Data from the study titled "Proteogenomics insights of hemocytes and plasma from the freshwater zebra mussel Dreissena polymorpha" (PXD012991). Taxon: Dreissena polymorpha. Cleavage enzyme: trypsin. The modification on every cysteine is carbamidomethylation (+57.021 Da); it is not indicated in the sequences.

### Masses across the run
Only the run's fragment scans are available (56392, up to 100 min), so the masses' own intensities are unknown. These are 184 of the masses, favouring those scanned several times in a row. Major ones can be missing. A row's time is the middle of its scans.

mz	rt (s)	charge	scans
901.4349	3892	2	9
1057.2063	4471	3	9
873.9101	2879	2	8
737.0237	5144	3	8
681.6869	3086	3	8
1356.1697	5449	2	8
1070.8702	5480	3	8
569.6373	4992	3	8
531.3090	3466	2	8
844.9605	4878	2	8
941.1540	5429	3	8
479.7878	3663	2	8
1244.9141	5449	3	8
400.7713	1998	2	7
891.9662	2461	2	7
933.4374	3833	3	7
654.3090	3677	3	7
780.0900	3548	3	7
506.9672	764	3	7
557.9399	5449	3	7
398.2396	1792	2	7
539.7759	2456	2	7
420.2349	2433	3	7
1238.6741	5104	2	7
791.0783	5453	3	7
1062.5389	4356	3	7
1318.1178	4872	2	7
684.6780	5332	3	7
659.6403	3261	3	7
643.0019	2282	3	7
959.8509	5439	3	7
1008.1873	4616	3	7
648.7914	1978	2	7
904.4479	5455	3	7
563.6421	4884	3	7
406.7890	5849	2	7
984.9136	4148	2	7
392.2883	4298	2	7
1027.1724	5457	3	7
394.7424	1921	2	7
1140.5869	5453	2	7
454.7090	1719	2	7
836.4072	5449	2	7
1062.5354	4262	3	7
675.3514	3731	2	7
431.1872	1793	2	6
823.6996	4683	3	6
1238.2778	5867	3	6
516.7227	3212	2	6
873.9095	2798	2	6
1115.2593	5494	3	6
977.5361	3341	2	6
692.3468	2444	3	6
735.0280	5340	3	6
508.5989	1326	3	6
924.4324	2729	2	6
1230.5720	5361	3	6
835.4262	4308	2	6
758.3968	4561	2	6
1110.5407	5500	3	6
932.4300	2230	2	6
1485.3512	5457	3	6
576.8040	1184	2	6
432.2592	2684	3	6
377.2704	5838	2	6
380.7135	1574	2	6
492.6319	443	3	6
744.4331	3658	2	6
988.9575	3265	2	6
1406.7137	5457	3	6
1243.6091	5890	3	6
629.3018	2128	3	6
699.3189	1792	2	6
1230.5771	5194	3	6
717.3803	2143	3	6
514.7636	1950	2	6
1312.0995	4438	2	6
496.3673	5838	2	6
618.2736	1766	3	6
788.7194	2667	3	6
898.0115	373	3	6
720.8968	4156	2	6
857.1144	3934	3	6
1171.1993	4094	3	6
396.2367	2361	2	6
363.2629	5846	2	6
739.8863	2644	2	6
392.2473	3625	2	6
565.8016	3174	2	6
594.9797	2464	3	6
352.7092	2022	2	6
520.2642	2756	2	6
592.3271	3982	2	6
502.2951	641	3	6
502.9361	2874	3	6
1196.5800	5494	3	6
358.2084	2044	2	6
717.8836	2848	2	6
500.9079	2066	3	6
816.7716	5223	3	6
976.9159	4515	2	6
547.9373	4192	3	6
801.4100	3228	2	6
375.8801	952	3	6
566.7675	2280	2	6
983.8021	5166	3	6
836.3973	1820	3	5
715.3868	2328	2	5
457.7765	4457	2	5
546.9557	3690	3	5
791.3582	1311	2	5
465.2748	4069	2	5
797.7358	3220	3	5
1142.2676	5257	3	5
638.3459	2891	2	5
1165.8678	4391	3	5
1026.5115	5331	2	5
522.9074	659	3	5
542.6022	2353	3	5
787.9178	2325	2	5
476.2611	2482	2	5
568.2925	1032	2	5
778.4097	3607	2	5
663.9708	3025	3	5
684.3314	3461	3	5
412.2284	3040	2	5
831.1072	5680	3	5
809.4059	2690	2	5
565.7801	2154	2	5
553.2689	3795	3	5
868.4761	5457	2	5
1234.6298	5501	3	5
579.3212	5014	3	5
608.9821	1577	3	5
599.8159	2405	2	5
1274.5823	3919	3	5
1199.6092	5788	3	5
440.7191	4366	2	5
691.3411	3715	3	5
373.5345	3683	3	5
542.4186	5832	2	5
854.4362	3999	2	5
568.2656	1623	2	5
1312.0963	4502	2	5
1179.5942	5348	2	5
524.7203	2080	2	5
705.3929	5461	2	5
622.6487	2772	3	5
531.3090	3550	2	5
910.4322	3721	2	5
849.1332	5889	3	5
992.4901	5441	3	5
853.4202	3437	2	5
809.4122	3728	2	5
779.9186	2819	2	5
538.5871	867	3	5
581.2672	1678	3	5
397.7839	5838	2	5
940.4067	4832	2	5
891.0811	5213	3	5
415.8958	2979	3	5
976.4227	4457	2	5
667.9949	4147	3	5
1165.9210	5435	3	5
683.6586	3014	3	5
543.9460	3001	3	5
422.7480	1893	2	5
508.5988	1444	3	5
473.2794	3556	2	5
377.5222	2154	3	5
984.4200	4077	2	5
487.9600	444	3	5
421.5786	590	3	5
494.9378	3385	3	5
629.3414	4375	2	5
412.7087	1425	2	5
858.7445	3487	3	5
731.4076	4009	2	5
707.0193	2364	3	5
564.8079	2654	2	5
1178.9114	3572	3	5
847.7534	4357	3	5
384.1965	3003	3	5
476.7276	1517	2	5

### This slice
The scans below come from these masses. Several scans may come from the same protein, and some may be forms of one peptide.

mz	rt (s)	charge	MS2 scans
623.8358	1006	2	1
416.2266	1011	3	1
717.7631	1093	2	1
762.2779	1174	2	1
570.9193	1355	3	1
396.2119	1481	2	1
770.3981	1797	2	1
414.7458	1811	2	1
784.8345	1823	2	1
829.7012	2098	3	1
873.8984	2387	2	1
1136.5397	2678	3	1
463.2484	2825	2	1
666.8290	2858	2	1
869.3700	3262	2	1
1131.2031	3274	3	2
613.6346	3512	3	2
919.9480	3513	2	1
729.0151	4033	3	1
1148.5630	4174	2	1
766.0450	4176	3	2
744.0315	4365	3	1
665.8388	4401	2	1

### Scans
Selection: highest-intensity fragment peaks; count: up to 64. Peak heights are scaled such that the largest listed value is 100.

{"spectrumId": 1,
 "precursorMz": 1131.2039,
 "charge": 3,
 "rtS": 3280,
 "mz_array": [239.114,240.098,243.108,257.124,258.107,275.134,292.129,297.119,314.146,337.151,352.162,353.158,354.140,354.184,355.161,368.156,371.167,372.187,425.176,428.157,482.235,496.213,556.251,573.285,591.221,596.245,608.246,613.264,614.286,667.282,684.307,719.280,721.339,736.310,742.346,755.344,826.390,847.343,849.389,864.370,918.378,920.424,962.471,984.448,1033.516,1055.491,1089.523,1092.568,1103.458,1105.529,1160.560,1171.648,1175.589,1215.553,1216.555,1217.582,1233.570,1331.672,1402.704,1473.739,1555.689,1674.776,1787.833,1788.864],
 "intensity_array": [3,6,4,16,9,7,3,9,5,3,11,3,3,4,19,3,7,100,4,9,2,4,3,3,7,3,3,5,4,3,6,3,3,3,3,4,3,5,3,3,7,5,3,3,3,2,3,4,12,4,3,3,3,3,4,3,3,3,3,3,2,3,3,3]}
Peak labels: b(2)-H2O+ (239.11), b(2)-NH3+ (240.10), internal-GGQ (243.11), b(2)+ (257.12), y(2)-NH3+ (258.11), y(2)+ (275.13), internal-YQ (292.13), b(3)-NH3+ (297.12), b(3)+ (314.15), y(3)-NH3+ (355.16), internal-GGQQ (371.17), y(3)+ (372.19), b(4)-NH3+ (428.16), y(4)-H2O+ (482.24), b(5)-NH3+ (591.22), b(5)+ (608.25), y(6)+ (614.29), b(6)-NH3+ (719.28), b(6)+ (736.31), y(7)+ (742.35), b(7)-NH3+ (847.34), b(7)+ (864.37), b(8)-NH3+ (918.38), y(10)+ (984.45), y(11)+ (1055.49), b(19)-NH3++ (1089.52), b(10)-NH3+ (1103.46), b(21)-NH3++ (1160.56), b(11)-H2O+ (1215.55), b(11)-NH3+ (1216.56), b(11)+ (1233.57)
Ranking: {"QQGMYQQANAILAQHQQQQAAAGGQQGGQPQQ": 0.90}

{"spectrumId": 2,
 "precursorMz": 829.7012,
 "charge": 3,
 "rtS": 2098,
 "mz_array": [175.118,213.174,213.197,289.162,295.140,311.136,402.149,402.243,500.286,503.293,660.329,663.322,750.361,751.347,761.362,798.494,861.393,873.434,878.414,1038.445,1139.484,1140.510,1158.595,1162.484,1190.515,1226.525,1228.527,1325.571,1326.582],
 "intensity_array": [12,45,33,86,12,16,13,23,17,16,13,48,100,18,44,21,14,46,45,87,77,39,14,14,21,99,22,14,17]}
Peak labels: y(1)+ (175.12), y(3)+ (289.16), y(4)+ (402.24), b(5)+ (500.29), y(5)+ (503.29), y(6)+ (663.32), y(7)+ (750.36), b(7)+ (761.36), y(8)-NH3+ (861.39), y(8)+ (878.41), y(9)+ (1038.45), y(10)+ (1139.48), b(11)+ (1162.48), y(11)+ (1226.53), y(12)+ (1325.57), y(12)+ isotope (1326.58)
Ranking: {"GSNKLCTPSGCVSTCQSCTIGGR": 0.99}

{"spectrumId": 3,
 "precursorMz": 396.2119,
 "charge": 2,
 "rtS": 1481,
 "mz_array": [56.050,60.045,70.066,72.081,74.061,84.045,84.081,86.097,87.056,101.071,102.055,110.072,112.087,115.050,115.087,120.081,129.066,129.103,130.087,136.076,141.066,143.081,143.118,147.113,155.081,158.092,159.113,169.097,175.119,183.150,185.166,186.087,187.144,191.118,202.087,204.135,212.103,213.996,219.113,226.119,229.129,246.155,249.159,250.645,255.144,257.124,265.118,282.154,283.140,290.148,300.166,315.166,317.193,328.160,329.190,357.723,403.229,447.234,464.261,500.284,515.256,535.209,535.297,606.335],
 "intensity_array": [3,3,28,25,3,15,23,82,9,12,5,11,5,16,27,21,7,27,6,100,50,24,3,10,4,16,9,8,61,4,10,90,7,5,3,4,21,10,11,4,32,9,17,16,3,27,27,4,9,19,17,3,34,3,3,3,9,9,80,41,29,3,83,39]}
Peak labels: a(2)+ (87.06), internal-GA-CO (101.07), imm. R-NH3 (112.09), b(2)+ (115.05), internal-AA-CO (115.09), imm. F (120.08), internal-GA (129.07), internal-AA (143.08), a(3)+ (158.09), y(1)+ (175.12), b(3)+ (186.09), internal-AF-CO (191.12), internal-AF (219.11), y(2)-NH3+ (229.13), y(2)+ (246.16), b(4)+ (257.12), internal-AAF (290.15), y(3)-NH3+ (300.17), y(3)+ (317.19), b(5)+ (328.16), y(4)-NH3+ (447.23), y(4)+ (464.26), y(5)+ (535.30), y(6)+ (606.34)
Ranking: {"GGAAAFAAR": 0.99}

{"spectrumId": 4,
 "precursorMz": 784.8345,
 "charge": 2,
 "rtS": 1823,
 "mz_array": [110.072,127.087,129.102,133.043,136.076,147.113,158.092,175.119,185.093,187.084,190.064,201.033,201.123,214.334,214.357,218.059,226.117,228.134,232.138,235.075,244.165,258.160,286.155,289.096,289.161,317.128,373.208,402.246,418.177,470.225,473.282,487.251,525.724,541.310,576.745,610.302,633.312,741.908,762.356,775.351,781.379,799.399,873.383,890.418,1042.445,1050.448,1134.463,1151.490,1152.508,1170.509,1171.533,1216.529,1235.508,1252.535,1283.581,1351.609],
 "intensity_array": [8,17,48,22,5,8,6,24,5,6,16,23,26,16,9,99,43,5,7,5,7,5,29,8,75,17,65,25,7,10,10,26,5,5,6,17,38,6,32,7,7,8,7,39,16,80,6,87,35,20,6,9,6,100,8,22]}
Peak labels: imm. C(cam) (133.04), y(1)-NH3+ (158.09), y(1)+ (175.12), a(2)+ (190.06), internal-VT (201.12), b(2)+ (218.06), internal-IGG (228.13), y(2)+ (232.14), internal-CQ (289.10), y(3)+ (289.16), b(3)+ (317.13), y(4)+ (402.25), b(4)+ (418.18), y(5)+ (473.28), y(9)++ (525.72), y(6)+ (633.31), y(7)+ (762.36), y(8)-NH3+ (873.38), y(8)+ (890.42), y(9)+ (1050.45), y(10)-NH3+ (1134.46), y(10)+ (1151.49), y(11)-NH3+ (1235.51), y(11)+ (1252.54), y(12)+ (1351.61)
Ranking: {"GCVTTCQECAIGGR": 0.99}

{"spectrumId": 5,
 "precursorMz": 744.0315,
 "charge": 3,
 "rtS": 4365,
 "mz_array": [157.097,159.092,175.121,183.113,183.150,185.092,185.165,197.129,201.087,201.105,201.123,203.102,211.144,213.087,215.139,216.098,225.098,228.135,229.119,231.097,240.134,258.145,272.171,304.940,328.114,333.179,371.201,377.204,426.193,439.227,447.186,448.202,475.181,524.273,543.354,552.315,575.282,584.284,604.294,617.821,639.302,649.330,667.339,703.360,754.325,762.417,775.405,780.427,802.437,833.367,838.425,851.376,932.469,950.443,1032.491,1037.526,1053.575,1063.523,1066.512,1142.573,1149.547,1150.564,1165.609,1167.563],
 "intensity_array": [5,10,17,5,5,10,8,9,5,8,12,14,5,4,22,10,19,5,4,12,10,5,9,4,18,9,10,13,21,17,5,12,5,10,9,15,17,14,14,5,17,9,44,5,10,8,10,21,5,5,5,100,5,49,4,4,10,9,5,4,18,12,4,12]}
Peak labels: internal-PD-CO (185.09), internal-VP (197.13), internal-ID-CO (201.12), internal-TE-CO (203.10), internal-PD (213.09), internal-TI (215.14), internal-NT (216.10), b(2)+ (225.10), internal-ID (229.12), internal-TE (231.10), y(2)-H2O+ (258.15), internal-PDD (328.11), y(3)+ (377.20), y(7)++ (426.19), b(4)+ (439.23), internal-PDDF (475.18), y(4)+ (524.27), b(5)+ (552.32), b(11)-H2O++ (575.28), b(11)++ (584.28), y(5)+ (639.30), b(6)-H2O+ (649.33), b(6)+ (667.34), y(6)+ (754.33), b(7)-H2O+ (762.42), b(7)+ (780.43), y(7)-H2O+ (833.37), y(7)+ (851.38), y(8)+ (950.44), y(9)+ (1063.52), b(10)+ (1066.51), b(11)-H2O+ (1149.55), b(11)+ (1167.56)
Ranking: {"HSTIIDIGDNTIVPDDFTEK": 0.99}

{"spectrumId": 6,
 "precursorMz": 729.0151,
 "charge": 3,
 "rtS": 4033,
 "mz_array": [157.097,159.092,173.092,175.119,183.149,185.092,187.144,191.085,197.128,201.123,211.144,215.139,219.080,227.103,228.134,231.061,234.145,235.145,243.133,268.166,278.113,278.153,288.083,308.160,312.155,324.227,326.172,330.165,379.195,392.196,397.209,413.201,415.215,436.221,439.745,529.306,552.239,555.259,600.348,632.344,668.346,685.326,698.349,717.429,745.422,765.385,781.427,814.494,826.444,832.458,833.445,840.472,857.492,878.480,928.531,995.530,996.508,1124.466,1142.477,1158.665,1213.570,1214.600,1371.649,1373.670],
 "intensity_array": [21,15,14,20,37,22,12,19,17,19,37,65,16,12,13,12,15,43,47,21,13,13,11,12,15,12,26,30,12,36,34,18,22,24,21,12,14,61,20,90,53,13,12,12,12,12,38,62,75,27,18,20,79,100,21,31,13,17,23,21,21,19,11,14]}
Peak labels: a(2)+ (235.15), internal-YGG (278.11), y(2)+ (278.15), internal-PLI (324.23), y(4)+ (392.20), y(8)++ (439.75), y(5)+ (555.26), y(6)+ (668.35), b(6)+ (685.33), y(7)+ (781.43), y(8)+ (878.48), b(11)-H2O+ (1142.48), y(13)+ (1371.65)
Ranking: {"VYGEVHEGDSSFPLIYGGMK": 0.90}

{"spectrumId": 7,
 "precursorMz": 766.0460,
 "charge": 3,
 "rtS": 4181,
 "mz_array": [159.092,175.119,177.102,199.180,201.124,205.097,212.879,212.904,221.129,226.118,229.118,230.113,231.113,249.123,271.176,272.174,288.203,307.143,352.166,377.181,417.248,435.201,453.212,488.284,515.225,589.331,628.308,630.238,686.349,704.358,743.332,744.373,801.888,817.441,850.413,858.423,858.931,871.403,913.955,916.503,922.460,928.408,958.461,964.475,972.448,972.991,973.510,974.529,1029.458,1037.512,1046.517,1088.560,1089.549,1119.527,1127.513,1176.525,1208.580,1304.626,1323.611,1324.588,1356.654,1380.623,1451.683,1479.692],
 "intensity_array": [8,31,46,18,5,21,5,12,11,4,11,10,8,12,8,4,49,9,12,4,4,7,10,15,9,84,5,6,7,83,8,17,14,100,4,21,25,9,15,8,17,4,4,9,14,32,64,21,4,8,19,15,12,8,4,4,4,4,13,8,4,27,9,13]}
Peak labels: y(1)+ (175.12), a(2)+ (177.10), internal-ID-CO (201.12), b(2)+ (205.10), internal-FT-CO (221.13), internal-ID (229.12), internal-TQ (230.11), internal-FT-H2O (231.11), internal-FT (249.12), y(2)-NH3+ (271.18), y(2)+ (288.20), b(3)+ (352.17), internal-FTQ (377.18), y(3)+ (417.25), b(4)-H2O+ (435.20), b(4)+ (453.21), y(4)+ (488.28), y(5)+ (589.33), y(6)-H2O+ (686.35), y(6)+ (704.36), y(13)++ (744.37), y(14)++ (801.89), y(7)+ (817.44), y(15)++ (858.42), y(15)++ isotope (858.93), y(16)-NH3++ (913.96), y(8)+ (916.50), y(16)++ (922.46), y(17)-NH3++ (964.48), y(17)++ (972.99), y(18)-H2O++ (1037.51), y(18)++ (1046.52), y(10)+ (1088.56), b(10)+ (1208.58), b(11)+ (1323.61), b(12)+ (1380.62), a(13)+ (1451.68), b(13)+ (1479.69)
Ranking: {"GFFTQIDRNEDGVIDTAEIR": 0.99}

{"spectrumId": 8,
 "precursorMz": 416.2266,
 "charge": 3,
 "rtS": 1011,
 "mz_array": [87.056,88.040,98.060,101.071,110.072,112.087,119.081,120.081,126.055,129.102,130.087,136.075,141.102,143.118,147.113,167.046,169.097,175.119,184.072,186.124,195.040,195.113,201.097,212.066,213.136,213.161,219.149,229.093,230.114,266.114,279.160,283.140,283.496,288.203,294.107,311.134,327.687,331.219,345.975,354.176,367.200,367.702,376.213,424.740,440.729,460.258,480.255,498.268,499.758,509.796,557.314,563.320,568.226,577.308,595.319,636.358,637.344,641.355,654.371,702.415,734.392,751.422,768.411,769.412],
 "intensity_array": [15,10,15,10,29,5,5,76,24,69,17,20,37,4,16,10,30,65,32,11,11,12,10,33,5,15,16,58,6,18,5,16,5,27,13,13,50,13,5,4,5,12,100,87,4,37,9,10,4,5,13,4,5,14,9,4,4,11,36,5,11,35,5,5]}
Peak labels: a(1)+ (87.06), imm. R-NH3 (112.09), internal-AP-CO (141.10), internal-AP (169.10), y(1)+ (175.12), internal-PP (195.11), a(2)+ (201.10), b(2)-NH3+ (212.07), b(2)+ (229.09), y(4)++ (279.16), b(3)-NH3+ (311.13), y(5)++ (327.69), y(2)+ (331.22), y(6)-NH3++ (367.70), y(6)++ (376.21), y(7)++ (424.74), y(3)+ (460.26), internal-PPER (480.26), y(9)++ (509.80), y(4)+ (557.31), internal-PPPER (577.31), y(5)-H2O+ (636.36), y(5)-NH3+ (637.34), y(5)+ (654.37), y(6)-NH3+ (734.39), y(6)+ (751.42)
Ranking: {"NNVAPPPPERR": 0.99}

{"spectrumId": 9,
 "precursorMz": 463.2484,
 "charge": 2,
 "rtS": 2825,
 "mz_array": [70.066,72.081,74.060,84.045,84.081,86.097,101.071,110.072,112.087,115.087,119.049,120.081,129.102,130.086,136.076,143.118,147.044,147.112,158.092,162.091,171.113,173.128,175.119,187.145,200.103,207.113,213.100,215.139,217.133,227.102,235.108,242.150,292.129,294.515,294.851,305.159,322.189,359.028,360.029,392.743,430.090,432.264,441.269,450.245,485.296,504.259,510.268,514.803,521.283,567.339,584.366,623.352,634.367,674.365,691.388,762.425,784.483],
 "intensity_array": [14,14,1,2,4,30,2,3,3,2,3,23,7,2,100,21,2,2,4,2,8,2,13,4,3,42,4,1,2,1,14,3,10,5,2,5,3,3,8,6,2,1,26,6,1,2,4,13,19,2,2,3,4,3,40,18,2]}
Peak labels: imm. Q-NH3 (84.05), imm. L/I (86.10), imm. Q (101.07), imm. R-NH3 (112.09), imm. F (120.08), imm. Y (136.08), internal-GL-CO (143.12), y(1)-NH3+ (158.09), internal-GL (171.11), y(1)+ (175.12), internal-AQ (200.10), a(2)+ (207.11), b(2)+ (235.11), internal-AGL (242.15), b(3)+ (292.13), y(2)-NH3+ (305.16), y(2)+ (322.19), y(3)+ (450.25), y(4)-NH3+ (504.26), y(4)+ (521.28), y(5)+ (634.37), y(6)-NH3+ (674.37), y(6)+ (691.39), y(7)+ (762.43)
Ranking: {"YAGLAQFR": 0.99}

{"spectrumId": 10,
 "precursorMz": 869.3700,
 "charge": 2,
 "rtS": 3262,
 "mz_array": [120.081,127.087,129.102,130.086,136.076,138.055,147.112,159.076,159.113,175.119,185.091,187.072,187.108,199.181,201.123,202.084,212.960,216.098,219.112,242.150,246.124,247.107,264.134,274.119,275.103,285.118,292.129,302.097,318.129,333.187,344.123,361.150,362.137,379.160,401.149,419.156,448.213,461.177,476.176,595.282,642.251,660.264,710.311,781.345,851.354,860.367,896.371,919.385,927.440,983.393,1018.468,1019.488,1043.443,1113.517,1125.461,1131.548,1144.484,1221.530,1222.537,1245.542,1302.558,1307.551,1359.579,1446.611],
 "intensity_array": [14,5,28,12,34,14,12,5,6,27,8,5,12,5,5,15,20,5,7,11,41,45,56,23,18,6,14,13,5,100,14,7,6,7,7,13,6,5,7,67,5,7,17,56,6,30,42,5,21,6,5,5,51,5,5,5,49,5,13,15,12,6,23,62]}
Peak labels: imm. F (120.08), imm. Y (136.08), internal-GT (159.08), y(1)+ (175.12), internal-DA (187.07), internal-SGG (202.08), internal-GGT (216.10), a(2)+ (264.13), b(2)-H2O+ (274.12), b(2)-NH3+ (275.10), b(2)+ (292.13), internal-DAD (302.10), y(3)+ (333.19), b(3)-H2O+ (361.15), b(3)-NH3+ (362.14), b(3)+ (379.16), b(4)-NH3+ (419.16), y(4)+ (448.21), b(5)-NH3+ (476.18), y(5)+ (595.28), y(6)+ (710.31), y(7)+ (781.35), p-H2O++ (860.37), y(8)+ (896.37), y(9)+ (1043.44), y(10)+ (1144.48), y(11)+ (1245.54), y(12)+ (1302.56), y(13)+ (1359.58), y(14)+ (1446.61)
Ranking: {"QYSGGTTFDADFDGTR": 0.99}

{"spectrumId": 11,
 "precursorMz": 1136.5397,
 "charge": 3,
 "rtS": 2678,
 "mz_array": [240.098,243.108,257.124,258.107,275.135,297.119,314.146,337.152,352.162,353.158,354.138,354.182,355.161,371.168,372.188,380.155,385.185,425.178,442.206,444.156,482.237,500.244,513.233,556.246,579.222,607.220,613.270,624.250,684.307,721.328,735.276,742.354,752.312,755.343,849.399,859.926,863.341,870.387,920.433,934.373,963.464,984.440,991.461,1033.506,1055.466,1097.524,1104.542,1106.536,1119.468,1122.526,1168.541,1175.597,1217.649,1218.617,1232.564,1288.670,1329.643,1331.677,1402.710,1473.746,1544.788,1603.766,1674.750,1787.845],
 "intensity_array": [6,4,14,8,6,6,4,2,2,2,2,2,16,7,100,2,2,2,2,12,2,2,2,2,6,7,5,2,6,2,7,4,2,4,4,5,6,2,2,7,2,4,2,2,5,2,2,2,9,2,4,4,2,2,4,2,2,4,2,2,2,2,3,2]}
Compared with scan 1, the neutral mass is about 16.01 Da heavier. The peaks in common include that scan's b(2)+, b(3)+, y(2)+, y(3)+, y(7)+ and y(10)+. Shifted by that mass: scan 1's b(5)+ to 624.25, b(6)+ to 752.31.
Peak labels: b(2)-NH3+ (240.10), internal-GGQ (243.11), b(2)+ (257.12), y(2)-NH3+ (258.11), y(2)+ (275.14), b(3)-NH3+ (297.12), b(3)+ (314.15), y(3)-NH3+ (355.16), internal-GGQQ (371.17), y(3)+ (372.19), internal-QQQ (385.19), internal-QQAN (442.21), b(4)-NH3+ (444.16), y(4)-H2O+ (482.24), y(4)+ (500.24), b(5)-NH3+ (607.22), b(5)+ (624.25), b(6)-NH3+ (735.28), y(7)+ (742.35), b(6)+ (752.31), b(7)-NH3+ (863.34), b(8)-NH3+ (934.37), y(10)+ (984.44), y(11)+ (1055.47), b(19)-NH3++ (1097.52), b(10)-NH3+ (1119.47), b(21)-NH3++ (1168.54), b(23)-NH3++ (1232.56)
Ranking: {"QQGM(+15.99)YQQANAILAQHQQQQAAAGGQQGGQPQQ": 0.90}

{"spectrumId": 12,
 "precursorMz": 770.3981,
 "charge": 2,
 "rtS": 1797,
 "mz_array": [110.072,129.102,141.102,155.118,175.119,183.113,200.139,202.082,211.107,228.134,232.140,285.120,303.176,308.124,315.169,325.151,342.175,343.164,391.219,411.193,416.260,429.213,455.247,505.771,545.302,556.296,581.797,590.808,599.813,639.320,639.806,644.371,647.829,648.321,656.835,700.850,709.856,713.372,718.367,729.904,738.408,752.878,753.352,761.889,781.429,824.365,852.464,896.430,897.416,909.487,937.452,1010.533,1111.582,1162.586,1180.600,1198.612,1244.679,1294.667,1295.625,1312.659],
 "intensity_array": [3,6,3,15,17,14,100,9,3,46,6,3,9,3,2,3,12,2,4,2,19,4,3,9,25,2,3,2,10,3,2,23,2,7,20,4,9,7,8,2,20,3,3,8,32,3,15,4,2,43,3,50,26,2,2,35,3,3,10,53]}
Peak labels: imm. H (110.07), y(1)+ (175.12), a(2)+ (200.14), internal-NS (202.08), b(2)-NH3+ (211.11), b(2)+ (228.13), y(2)+ (303.18), b(3)-NH3+ (325.15), b(3)+ (342.18), b(4)-H2O+ (411.19), y(3)+ (416.26), b(4)+ (429.21), y(8)++ (455.25), y(9)++ (505.77), y(4)+ (545.30), y(10)++ (556.30), y(11)-H2O++ (590.81), y(11)++ (599.81), y(5)+ (644.37), y(12)-H2O++ (647.83), y(12)-NH3++ (648.32), y(12)++ (656.84), y(13)++ (713.37), p-NH3++ (761.89), y(6)+ (781.43), y(7)+ (852.46), b(9)+ (896.43), y(8)+ (909.49), y(9)+ (1010.53), y(10)+ (1111.58), y(11)-H2O+ (1180.60), y(11)+ (1198.61), y(12)-NH3+ (1295.63), y(12)+ (1312.66)
Ranking: {"NINSTTGAHVELQR": 0.99}

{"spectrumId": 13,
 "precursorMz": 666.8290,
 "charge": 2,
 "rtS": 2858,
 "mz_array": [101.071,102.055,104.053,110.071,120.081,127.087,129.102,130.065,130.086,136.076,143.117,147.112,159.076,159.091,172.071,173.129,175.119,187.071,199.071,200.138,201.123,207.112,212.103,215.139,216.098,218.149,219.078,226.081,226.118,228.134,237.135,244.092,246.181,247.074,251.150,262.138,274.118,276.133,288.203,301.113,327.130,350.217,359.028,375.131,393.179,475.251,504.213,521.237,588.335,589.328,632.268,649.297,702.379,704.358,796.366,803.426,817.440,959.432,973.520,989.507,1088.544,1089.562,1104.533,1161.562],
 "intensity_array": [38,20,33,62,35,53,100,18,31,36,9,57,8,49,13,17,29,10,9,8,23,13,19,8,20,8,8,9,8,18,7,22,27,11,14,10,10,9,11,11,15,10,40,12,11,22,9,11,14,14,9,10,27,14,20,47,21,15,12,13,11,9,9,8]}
Peak labels: imm. E (102.06), y(1)+ (175.12), a(2)+ (216.10), b(2)-H2O+ (226.08), b(2)+ (244.09), y(2)+ (288.20), y(5)+ (589.33), y(6)+ (704.36), y(7)+ (817.44), y(9)+ (973.52)
Ranking: {"NEDGVIDTAEIR selected as M+1": 0.90}

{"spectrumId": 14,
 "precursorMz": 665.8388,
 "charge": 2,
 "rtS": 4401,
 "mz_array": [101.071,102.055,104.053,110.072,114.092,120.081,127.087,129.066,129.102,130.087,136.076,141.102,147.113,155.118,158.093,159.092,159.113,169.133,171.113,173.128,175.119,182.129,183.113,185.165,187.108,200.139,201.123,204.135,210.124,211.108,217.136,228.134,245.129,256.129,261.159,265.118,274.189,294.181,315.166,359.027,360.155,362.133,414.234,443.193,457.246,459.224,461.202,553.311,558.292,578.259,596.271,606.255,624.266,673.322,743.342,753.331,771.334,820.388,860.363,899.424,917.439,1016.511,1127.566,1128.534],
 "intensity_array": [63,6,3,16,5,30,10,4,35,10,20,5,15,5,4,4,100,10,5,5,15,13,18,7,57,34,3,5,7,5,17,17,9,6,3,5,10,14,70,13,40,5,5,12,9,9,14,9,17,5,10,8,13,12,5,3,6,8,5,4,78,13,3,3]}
Peak labels: imm. Q (101.07), imm. F (120.08), y(1)-H2O+ (129.10), y(1)-NH3+ (130.09), imm. Y (136.08), y(1)+ (147.11), a(2)+ (159.11), b(2)+ (187.11), internal-VQ-CO (200.14), internal-PF-CO (217.14), internal-VQ (228.13), internal-PF (245.13), internal-TY (265.12), y(2)+ (294.18), b(3)+ (315.17), internal-PFD (360.16), b(4)+ (414.23), y(3)+ (457.25), y(7)++ (459.22), internal-PFDT (461.20), y(4)+ (558.29), internal-PFDTY (624.27), y(5)+ (673.32), internal-PFDTYF (771.33), y(6)+ (820.39), y(7)-H2O+ (899.42), y(7)+ (917.44), y(8)+ (1016.51)
Ranking: {"SVQVPFDTYFK": 0.99}

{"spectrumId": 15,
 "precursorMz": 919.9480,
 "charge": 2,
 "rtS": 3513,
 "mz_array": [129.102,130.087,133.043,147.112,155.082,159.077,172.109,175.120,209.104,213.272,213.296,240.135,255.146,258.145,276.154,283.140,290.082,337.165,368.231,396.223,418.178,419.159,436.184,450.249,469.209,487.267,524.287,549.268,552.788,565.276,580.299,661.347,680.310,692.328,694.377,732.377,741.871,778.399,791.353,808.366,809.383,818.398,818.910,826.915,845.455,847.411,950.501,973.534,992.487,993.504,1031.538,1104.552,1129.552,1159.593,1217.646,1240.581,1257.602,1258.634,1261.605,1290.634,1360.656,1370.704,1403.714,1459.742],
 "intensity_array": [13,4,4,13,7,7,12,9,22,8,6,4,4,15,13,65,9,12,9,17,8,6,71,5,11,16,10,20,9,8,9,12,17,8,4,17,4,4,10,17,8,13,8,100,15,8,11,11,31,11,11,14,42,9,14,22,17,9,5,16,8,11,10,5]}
Peak labels: y(1)-H2O+ (129.10), y(1)-NH3+ (130.09), imm. C(cam) (133.04), y(1)+ (147.11), internal-PG (155.08), a(2)+ (159.08), internal-HA (209.10), y(2)-H2O+ (258.15), y(2)+ (276.15), internal-PGQ (283.14), internal-CE (290.08), internal-QHA (337.17), internal-PGQI (396.22), y(3)-H2O+ (418.18), y(3)-NH3+ (419.16), y(3)+ (436.18), internal-IQHA (450.25), b(5)+ (469.21), internal-PGQIQ (524.29), y(4)+ (549.27), y(9)++ (565.28), b(11)++ (580.30), internal-PGQIQH (661.35), y(5)+ (680.31), b(7)-H2O+ (692.33), y(13)++ (778.40), y(6)-NH3+ (791.35), y(6)+ (808.37), y(14)-NH3++ (818.40), y(14)++ (826.92), b(8)+ (847.41), y(8)+ (992.49), b(10)+ (1031.54), y(9)+ (1129.55), b(11)+ (1159.59), y(10)-NH3+ (1240.58), y(10)+ (1257.60), b(12)+ (1290.63), y(11)+ (1370.70), b(13)+ (1403.71)
Ranking: {"GEPGQIQHAIQMICEK": 0.99}

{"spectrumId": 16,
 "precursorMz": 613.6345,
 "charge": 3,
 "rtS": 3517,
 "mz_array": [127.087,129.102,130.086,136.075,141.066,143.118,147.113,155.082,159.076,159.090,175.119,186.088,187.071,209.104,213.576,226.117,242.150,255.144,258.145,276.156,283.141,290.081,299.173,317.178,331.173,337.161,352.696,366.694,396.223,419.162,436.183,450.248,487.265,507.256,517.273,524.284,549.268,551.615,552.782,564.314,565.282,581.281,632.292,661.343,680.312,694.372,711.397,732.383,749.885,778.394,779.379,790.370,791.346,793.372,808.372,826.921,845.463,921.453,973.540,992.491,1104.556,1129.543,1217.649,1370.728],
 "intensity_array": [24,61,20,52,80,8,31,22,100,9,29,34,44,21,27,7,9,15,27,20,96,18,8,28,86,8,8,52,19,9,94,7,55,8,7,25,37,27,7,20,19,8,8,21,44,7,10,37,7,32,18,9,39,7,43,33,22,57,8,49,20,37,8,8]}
Same neutral mass as scan 15, in a different charge state and at about the same time. The peaks in common include scan 15's y(4)+, y(5)+, y(6)+, y(8)+, y(9)+, y(9)++, y(13)++ and y(14)++.
Peak labels: internal-PG-CO (127.09), y(1)-H2O+ (129.10), y(1)-NH3+ (130.09), y(1)+ (147.11), internal-PG (155.08), a(2)+ (159.08), internal-GQ (186.09), b(2)+ (187.07), internal-HA (209.10), internal-QI (242.15), y(2)-H2O+ (258.15), y(2)+ (276.16), internal-PGQ (283.14), internal-CE (290.08), internal-GQI (299.17), internal-QHA (337.16), internal-PGQI (396.22), y(3)-NH3+ (419.16), y(3)+ (436.18), internal-IQHA (450.25), b(10)-H2O++ (507.26), internal-PGQIQ (524.28), y(4)+ (549.27), y(14)+++ (551.62), y(9)++ (565.28), internal-PGQIQH (661.34), y(5)+ (680.31), y(12)++ (749.89), y(13)++ (778.39), y(6)-H2O+ (790.37), y(6)-NH3+ (791.35), y(6)+ (808.37), y(14)++ (826.92), y(7)+ (921.45), y(8)+ (992.49), y(9)+ (1129.54)
Ranking: {"GEPGQIQHAIQMICEK": 0.99}

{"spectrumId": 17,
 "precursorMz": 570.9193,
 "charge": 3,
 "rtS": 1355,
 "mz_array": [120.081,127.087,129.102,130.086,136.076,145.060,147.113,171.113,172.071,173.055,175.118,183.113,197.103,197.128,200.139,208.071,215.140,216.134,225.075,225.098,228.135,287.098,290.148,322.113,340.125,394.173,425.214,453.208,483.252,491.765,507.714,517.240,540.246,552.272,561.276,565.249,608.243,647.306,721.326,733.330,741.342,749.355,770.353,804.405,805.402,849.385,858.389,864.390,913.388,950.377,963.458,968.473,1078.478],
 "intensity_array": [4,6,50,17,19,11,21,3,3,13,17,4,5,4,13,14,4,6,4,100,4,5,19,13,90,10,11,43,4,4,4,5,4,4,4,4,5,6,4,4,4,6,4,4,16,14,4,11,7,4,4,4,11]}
Peak labels: y(1)-H2O+ (129.10), y(1)-NH3+ (130.09), a(2)+ (145.06), y(1)+ (147.11), b(2)+ (173.06), y(2)-H2O+ (200.14), b(4)+ (287.10), p-NH3+++ (565.25), y(11)++ (647.31), y(13)++ (741.34), y(6)+ (749.36), y(7)+ (864.39), y(8)+ (963.46), y(9)+ (1078.48)
Ranking: {"DGGGMSKDVDEDRMAK": 0.99}

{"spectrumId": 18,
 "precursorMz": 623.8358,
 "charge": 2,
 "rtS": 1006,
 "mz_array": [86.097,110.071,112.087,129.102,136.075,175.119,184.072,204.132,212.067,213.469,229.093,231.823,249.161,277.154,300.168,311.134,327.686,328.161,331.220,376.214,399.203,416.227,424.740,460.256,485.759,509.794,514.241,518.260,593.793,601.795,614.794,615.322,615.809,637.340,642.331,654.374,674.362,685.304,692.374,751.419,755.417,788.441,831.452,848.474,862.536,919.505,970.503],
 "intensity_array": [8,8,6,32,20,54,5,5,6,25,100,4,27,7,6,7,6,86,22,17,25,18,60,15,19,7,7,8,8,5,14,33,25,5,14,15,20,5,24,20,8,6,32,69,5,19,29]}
Same neutral mass as scan 8, in a different charge state and at about the same time. The peaks in common include scan 8's y(1)+, y(2)+, y(5)+, y(5)++, y(6)+, y(6)++, y(7)++ and y(9)++.
Peak labels: imm. R-NH3 (112.09), y(1)+ (175.12), b(2)-NH3+ (212.07), b(2)+ (229.09), a(3)+ (300.17), b(3)-NH3+ (311.13), y(5)++ (327.69), b(3)+ (328.16), y(2)+ (331.22), y(6)++ (376.21), b(4)+ (399.20), y(7)-NH3++ (416.23), y(7)++ (424.74), y(9)++ (509.79), internal-PPPPE (518.26), p-NH3++ (615.32), y(5)-NH3+ (637.34), y(5)+ (654.37), internal-PPPPER (674.36), y(6)+ (751.42), y(7)-NH3+ (831.45), y(7)+ (848.47), y(8)+ (919.51)
Ranking: {"NNVAPPPPERR": 0.99}

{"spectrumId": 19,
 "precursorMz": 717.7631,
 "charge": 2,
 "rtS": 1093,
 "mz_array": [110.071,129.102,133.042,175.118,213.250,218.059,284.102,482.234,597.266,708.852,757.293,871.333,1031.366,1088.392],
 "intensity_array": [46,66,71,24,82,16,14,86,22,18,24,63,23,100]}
Peak labels: imm. C(cam) (133.04), y(1)+ (175.12), internal-CG (218.06), y(4)+ (482.23), y(5)+ (597.27), y(6)+ (757.29), y(7)+ (871.33), y(8)+ (1031.37), y(9)+ (1088.39)
Ranking: {"VSCGCNCDGSYR": 0.99}

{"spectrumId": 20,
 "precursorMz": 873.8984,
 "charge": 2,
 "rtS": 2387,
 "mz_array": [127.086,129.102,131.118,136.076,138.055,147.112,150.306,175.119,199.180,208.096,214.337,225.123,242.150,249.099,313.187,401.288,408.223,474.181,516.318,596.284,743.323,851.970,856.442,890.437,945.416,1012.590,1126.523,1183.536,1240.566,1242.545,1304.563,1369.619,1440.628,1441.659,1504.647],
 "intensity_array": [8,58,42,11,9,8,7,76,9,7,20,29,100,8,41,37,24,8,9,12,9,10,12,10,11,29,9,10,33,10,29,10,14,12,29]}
Peak labels: y(1)-H2O+ (129.10), y(1)+ (147.11), b(2)-NH3+ (225.12), b(2)+ (242.15), b(3)+ (313.19), y(3)+ (408.22), y(5)+ (596.28), y(6)+ (743.32), y(8)+ (945.42), y(11)-CH4SO+ (1126.52), y(12)-CH4SO+ (1183.54), y(13)-CH4SO+ (1240.57), y(13)+ (1304.56), y(15)+ (1504.65)
Ranking: {"LQAEGGGSTTTM(+15.99)GMFNK selected as M+1": 0.95}

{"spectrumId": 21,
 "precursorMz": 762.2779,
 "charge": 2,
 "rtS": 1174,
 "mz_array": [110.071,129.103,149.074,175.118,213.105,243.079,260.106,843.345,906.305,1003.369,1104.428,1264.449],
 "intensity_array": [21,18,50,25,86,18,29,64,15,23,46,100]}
Peak labels: y(1)+ (175.12), b(2)-NH3+ (243.08), b(2)+ (260.11), y(7)+ (843.35), y(8)+ (1003.37), y(9)+ (1104.43), y(10)+ (1264.45)
Ranking: {"MQCTCSCSGNYR": 0.90}

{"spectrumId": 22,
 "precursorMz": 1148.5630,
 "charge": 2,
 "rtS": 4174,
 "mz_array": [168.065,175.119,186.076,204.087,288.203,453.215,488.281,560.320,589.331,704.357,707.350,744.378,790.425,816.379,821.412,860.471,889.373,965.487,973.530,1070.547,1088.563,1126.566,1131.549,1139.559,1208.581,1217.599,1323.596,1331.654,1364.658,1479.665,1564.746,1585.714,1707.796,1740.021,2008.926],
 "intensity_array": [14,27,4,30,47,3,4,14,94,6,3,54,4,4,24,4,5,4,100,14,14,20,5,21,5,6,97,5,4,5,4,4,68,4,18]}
The same neutral mass as scan 7, in a different charge state and at about the same time. Shared peaks include scan 7's b(11)+, y(1)+, y(2)+, y(4)+, y(5)+, y(6)+, y(10)+ and y(13)++.
Peak labels: y(1)+ (175.12), y(2)+ (288.20), b(4)+ (453.22), y(4)+ (488.28), y(5)+ (589.33), y(6)+ (704.36), y(13)++ (744.38), b(8)+ (965.49), y(9)+ (973.53), y(10)-H2O+ (1070.55), y(10)+ (1088.56), p-H2O++ (1139.56), b(10)+ (1208.58), y(11)+ (1217.60), b(11)+ (1323.60), y(12)+ (1331.65), b(15)+ (1707.80), b(18)+ (2008.93)
Ranking: {"GFFTQIDRNEDGVIDTAEIR": 0.99}

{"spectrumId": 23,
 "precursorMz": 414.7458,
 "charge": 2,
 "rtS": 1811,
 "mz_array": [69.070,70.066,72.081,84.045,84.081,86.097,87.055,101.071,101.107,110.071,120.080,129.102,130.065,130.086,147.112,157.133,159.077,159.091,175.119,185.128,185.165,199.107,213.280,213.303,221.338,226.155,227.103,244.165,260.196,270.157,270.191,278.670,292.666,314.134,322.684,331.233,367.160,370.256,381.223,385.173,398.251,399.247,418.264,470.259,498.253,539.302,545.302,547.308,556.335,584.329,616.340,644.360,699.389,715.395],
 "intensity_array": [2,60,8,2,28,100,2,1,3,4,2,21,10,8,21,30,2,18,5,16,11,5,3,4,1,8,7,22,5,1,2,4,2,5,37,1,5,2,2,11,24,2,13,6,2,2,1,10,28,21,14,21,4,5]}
Peak labels: imm. P (70.07), imm. E-H2O (84.05), imm. K-NH3 (84.08), imm. L/I (86.10), imm. K (101.11), y(1)-H2O+ (129.10), y(1)-NH3+ (130.09), y(1)+ (147.11), a(2)+ (157.13), internal-SA (159.08), b(2)+ (185.13), internal-PE-CO (199.11), internal-PE (227.10), y(2)+ (260.20), internal-PES (314.13), y(6)++ (322.68), y(3)+ (331.23), internal-APES (385.17), y(4)+ (418.26), a(5)+ (470.26), b(5)+ (498.25), y(5)+ (547.31), y(6)+ (644.36), y(7)+ (715.40)
Ranking: {"IAPESALK": 0.99}

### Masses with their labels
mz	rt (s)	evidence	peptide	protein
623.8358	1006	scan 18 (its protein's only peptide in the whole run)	NNVAPPPPERR	Uncharacterized protein (A0A9D4HGL0) (rests on one peptide)
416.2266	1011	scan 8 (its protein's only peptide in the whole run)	NNVAPPPPERR	Uncharacterized protein (A0A9D4HGL0) (rests on one peptide)
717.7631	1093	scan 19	VSCGCNCDGSYR	Uncharacterized protein (A0A9D4RH80)
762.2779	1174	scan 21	MQCTCSCSGNYR	Uncharacterized protein (A0A9D4RH80)
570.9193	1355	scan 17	DGGGMSKDVDEDRMAK	EF-hand domain-containing protein (A0A9D4FNP6)
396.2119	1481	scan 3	GGAAAFAAR	Uncharacterized protein (A0A9D4RH80)
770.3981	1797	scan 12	NINSTTGAHVELQR	K Homology domain-containing protein (A0A9D4FE32)
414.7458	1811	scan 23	IAPESALK	EF-hand domain-containing protein (A0A9D4FNP6)
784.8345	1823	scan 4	GCVTTCQECAIGGR	Uncharacterized protein (A0A9D4RH80)
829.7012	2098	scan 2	GSNKLCTPSGCVSTCQSCTIGGR	Uncharacterized protein (A0A9D4RH80)
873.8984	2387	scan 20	LQAEGGGSTTTM(+15.99)GMFNK selected as M+1	EF-hand domain-containing protein (A0A9D4FNP6)
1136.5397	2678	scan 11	QQGM(+15.99)YQQANAILAQHQQQQAAAGGQQGGQPQQ	K Homology domain-containing protein (A0A9D4FE32)
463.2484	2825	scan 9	YAGLAQFR	Uncharacterized protein (A0A9D4RH80)
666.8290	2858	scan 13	NEDGVIDTAEIR selected as M+1	EF-hand domain-containing protein (A0A9D4FNP6)
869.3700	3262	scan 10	QYSGGTTFDADFDGTR	Uncharacterized protein (A0A9D4RH80)
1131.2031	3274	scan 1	QQGMYQQANAILAQHQQQQAAAGGQQGGQPQQ	K Homology domain-containing protein (A0A9D4FE32)
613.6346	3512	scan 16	GEPGQIQHAIQMICEK	K Homology domain-containing protein (A0A9D4FE32)
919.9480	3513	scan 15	GEPGQIQHAIQMICEK	K Homology domain-containing protein (A0A9D4FE32)
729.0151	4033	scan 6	VYGEVHEGDSSFPLIYGGMK	Uncharacterized protein (A0A9D4RH80)
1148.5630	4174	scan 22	GFFTQIDRNEDGVIDTAEIR	EF-hand domain-containing protein (A0A9D4FNP6)
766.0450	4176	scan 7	GFFTQIDRNEDGVIDTAEIR	EF-hand domain-containing protein (A0A9D4FNP6)
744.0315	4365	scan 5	HSTIIDIGDNTIVPDDFTEK	EF-hand domain-containing protein (A0A9D4FNP6)
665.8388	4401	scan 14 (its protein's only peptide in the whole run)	SVQVPFDTYFK	GDP-fucose protein O-fucosyltransferase 1 (A0A9D4IW36) (rests on one peptide)

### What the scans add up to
- Scans 1, 11, 12, 15 and 16: 3 peptides of K Homology domain-containing protein (DPMN_150610, A0A9D4FE32). These scans cover residues 438-451, 466-481 and 638-669 of its 669 residues.
- Scans 2, 3, 4, 6, 9, 10, 19 and 21: 8 peptides of Uncharacterized protein (DPMN_031324, A0A9D4RH80). These scans cover residues 277-284, 330-349, 1178-1189, 1477-1485, 1733-1746, 1831-1869 and 2038-2049 of its 3067 residues.
- Scans 5, 7, 13, 17, 20, 22 and 23: 6 peptides of EF-hand domain-containing protein (DPMN_154552, A0A9D4FNP6). These scans cover residues 4-19, 85-104, 160-179, 256-263 and 406-422 of its 474 residues.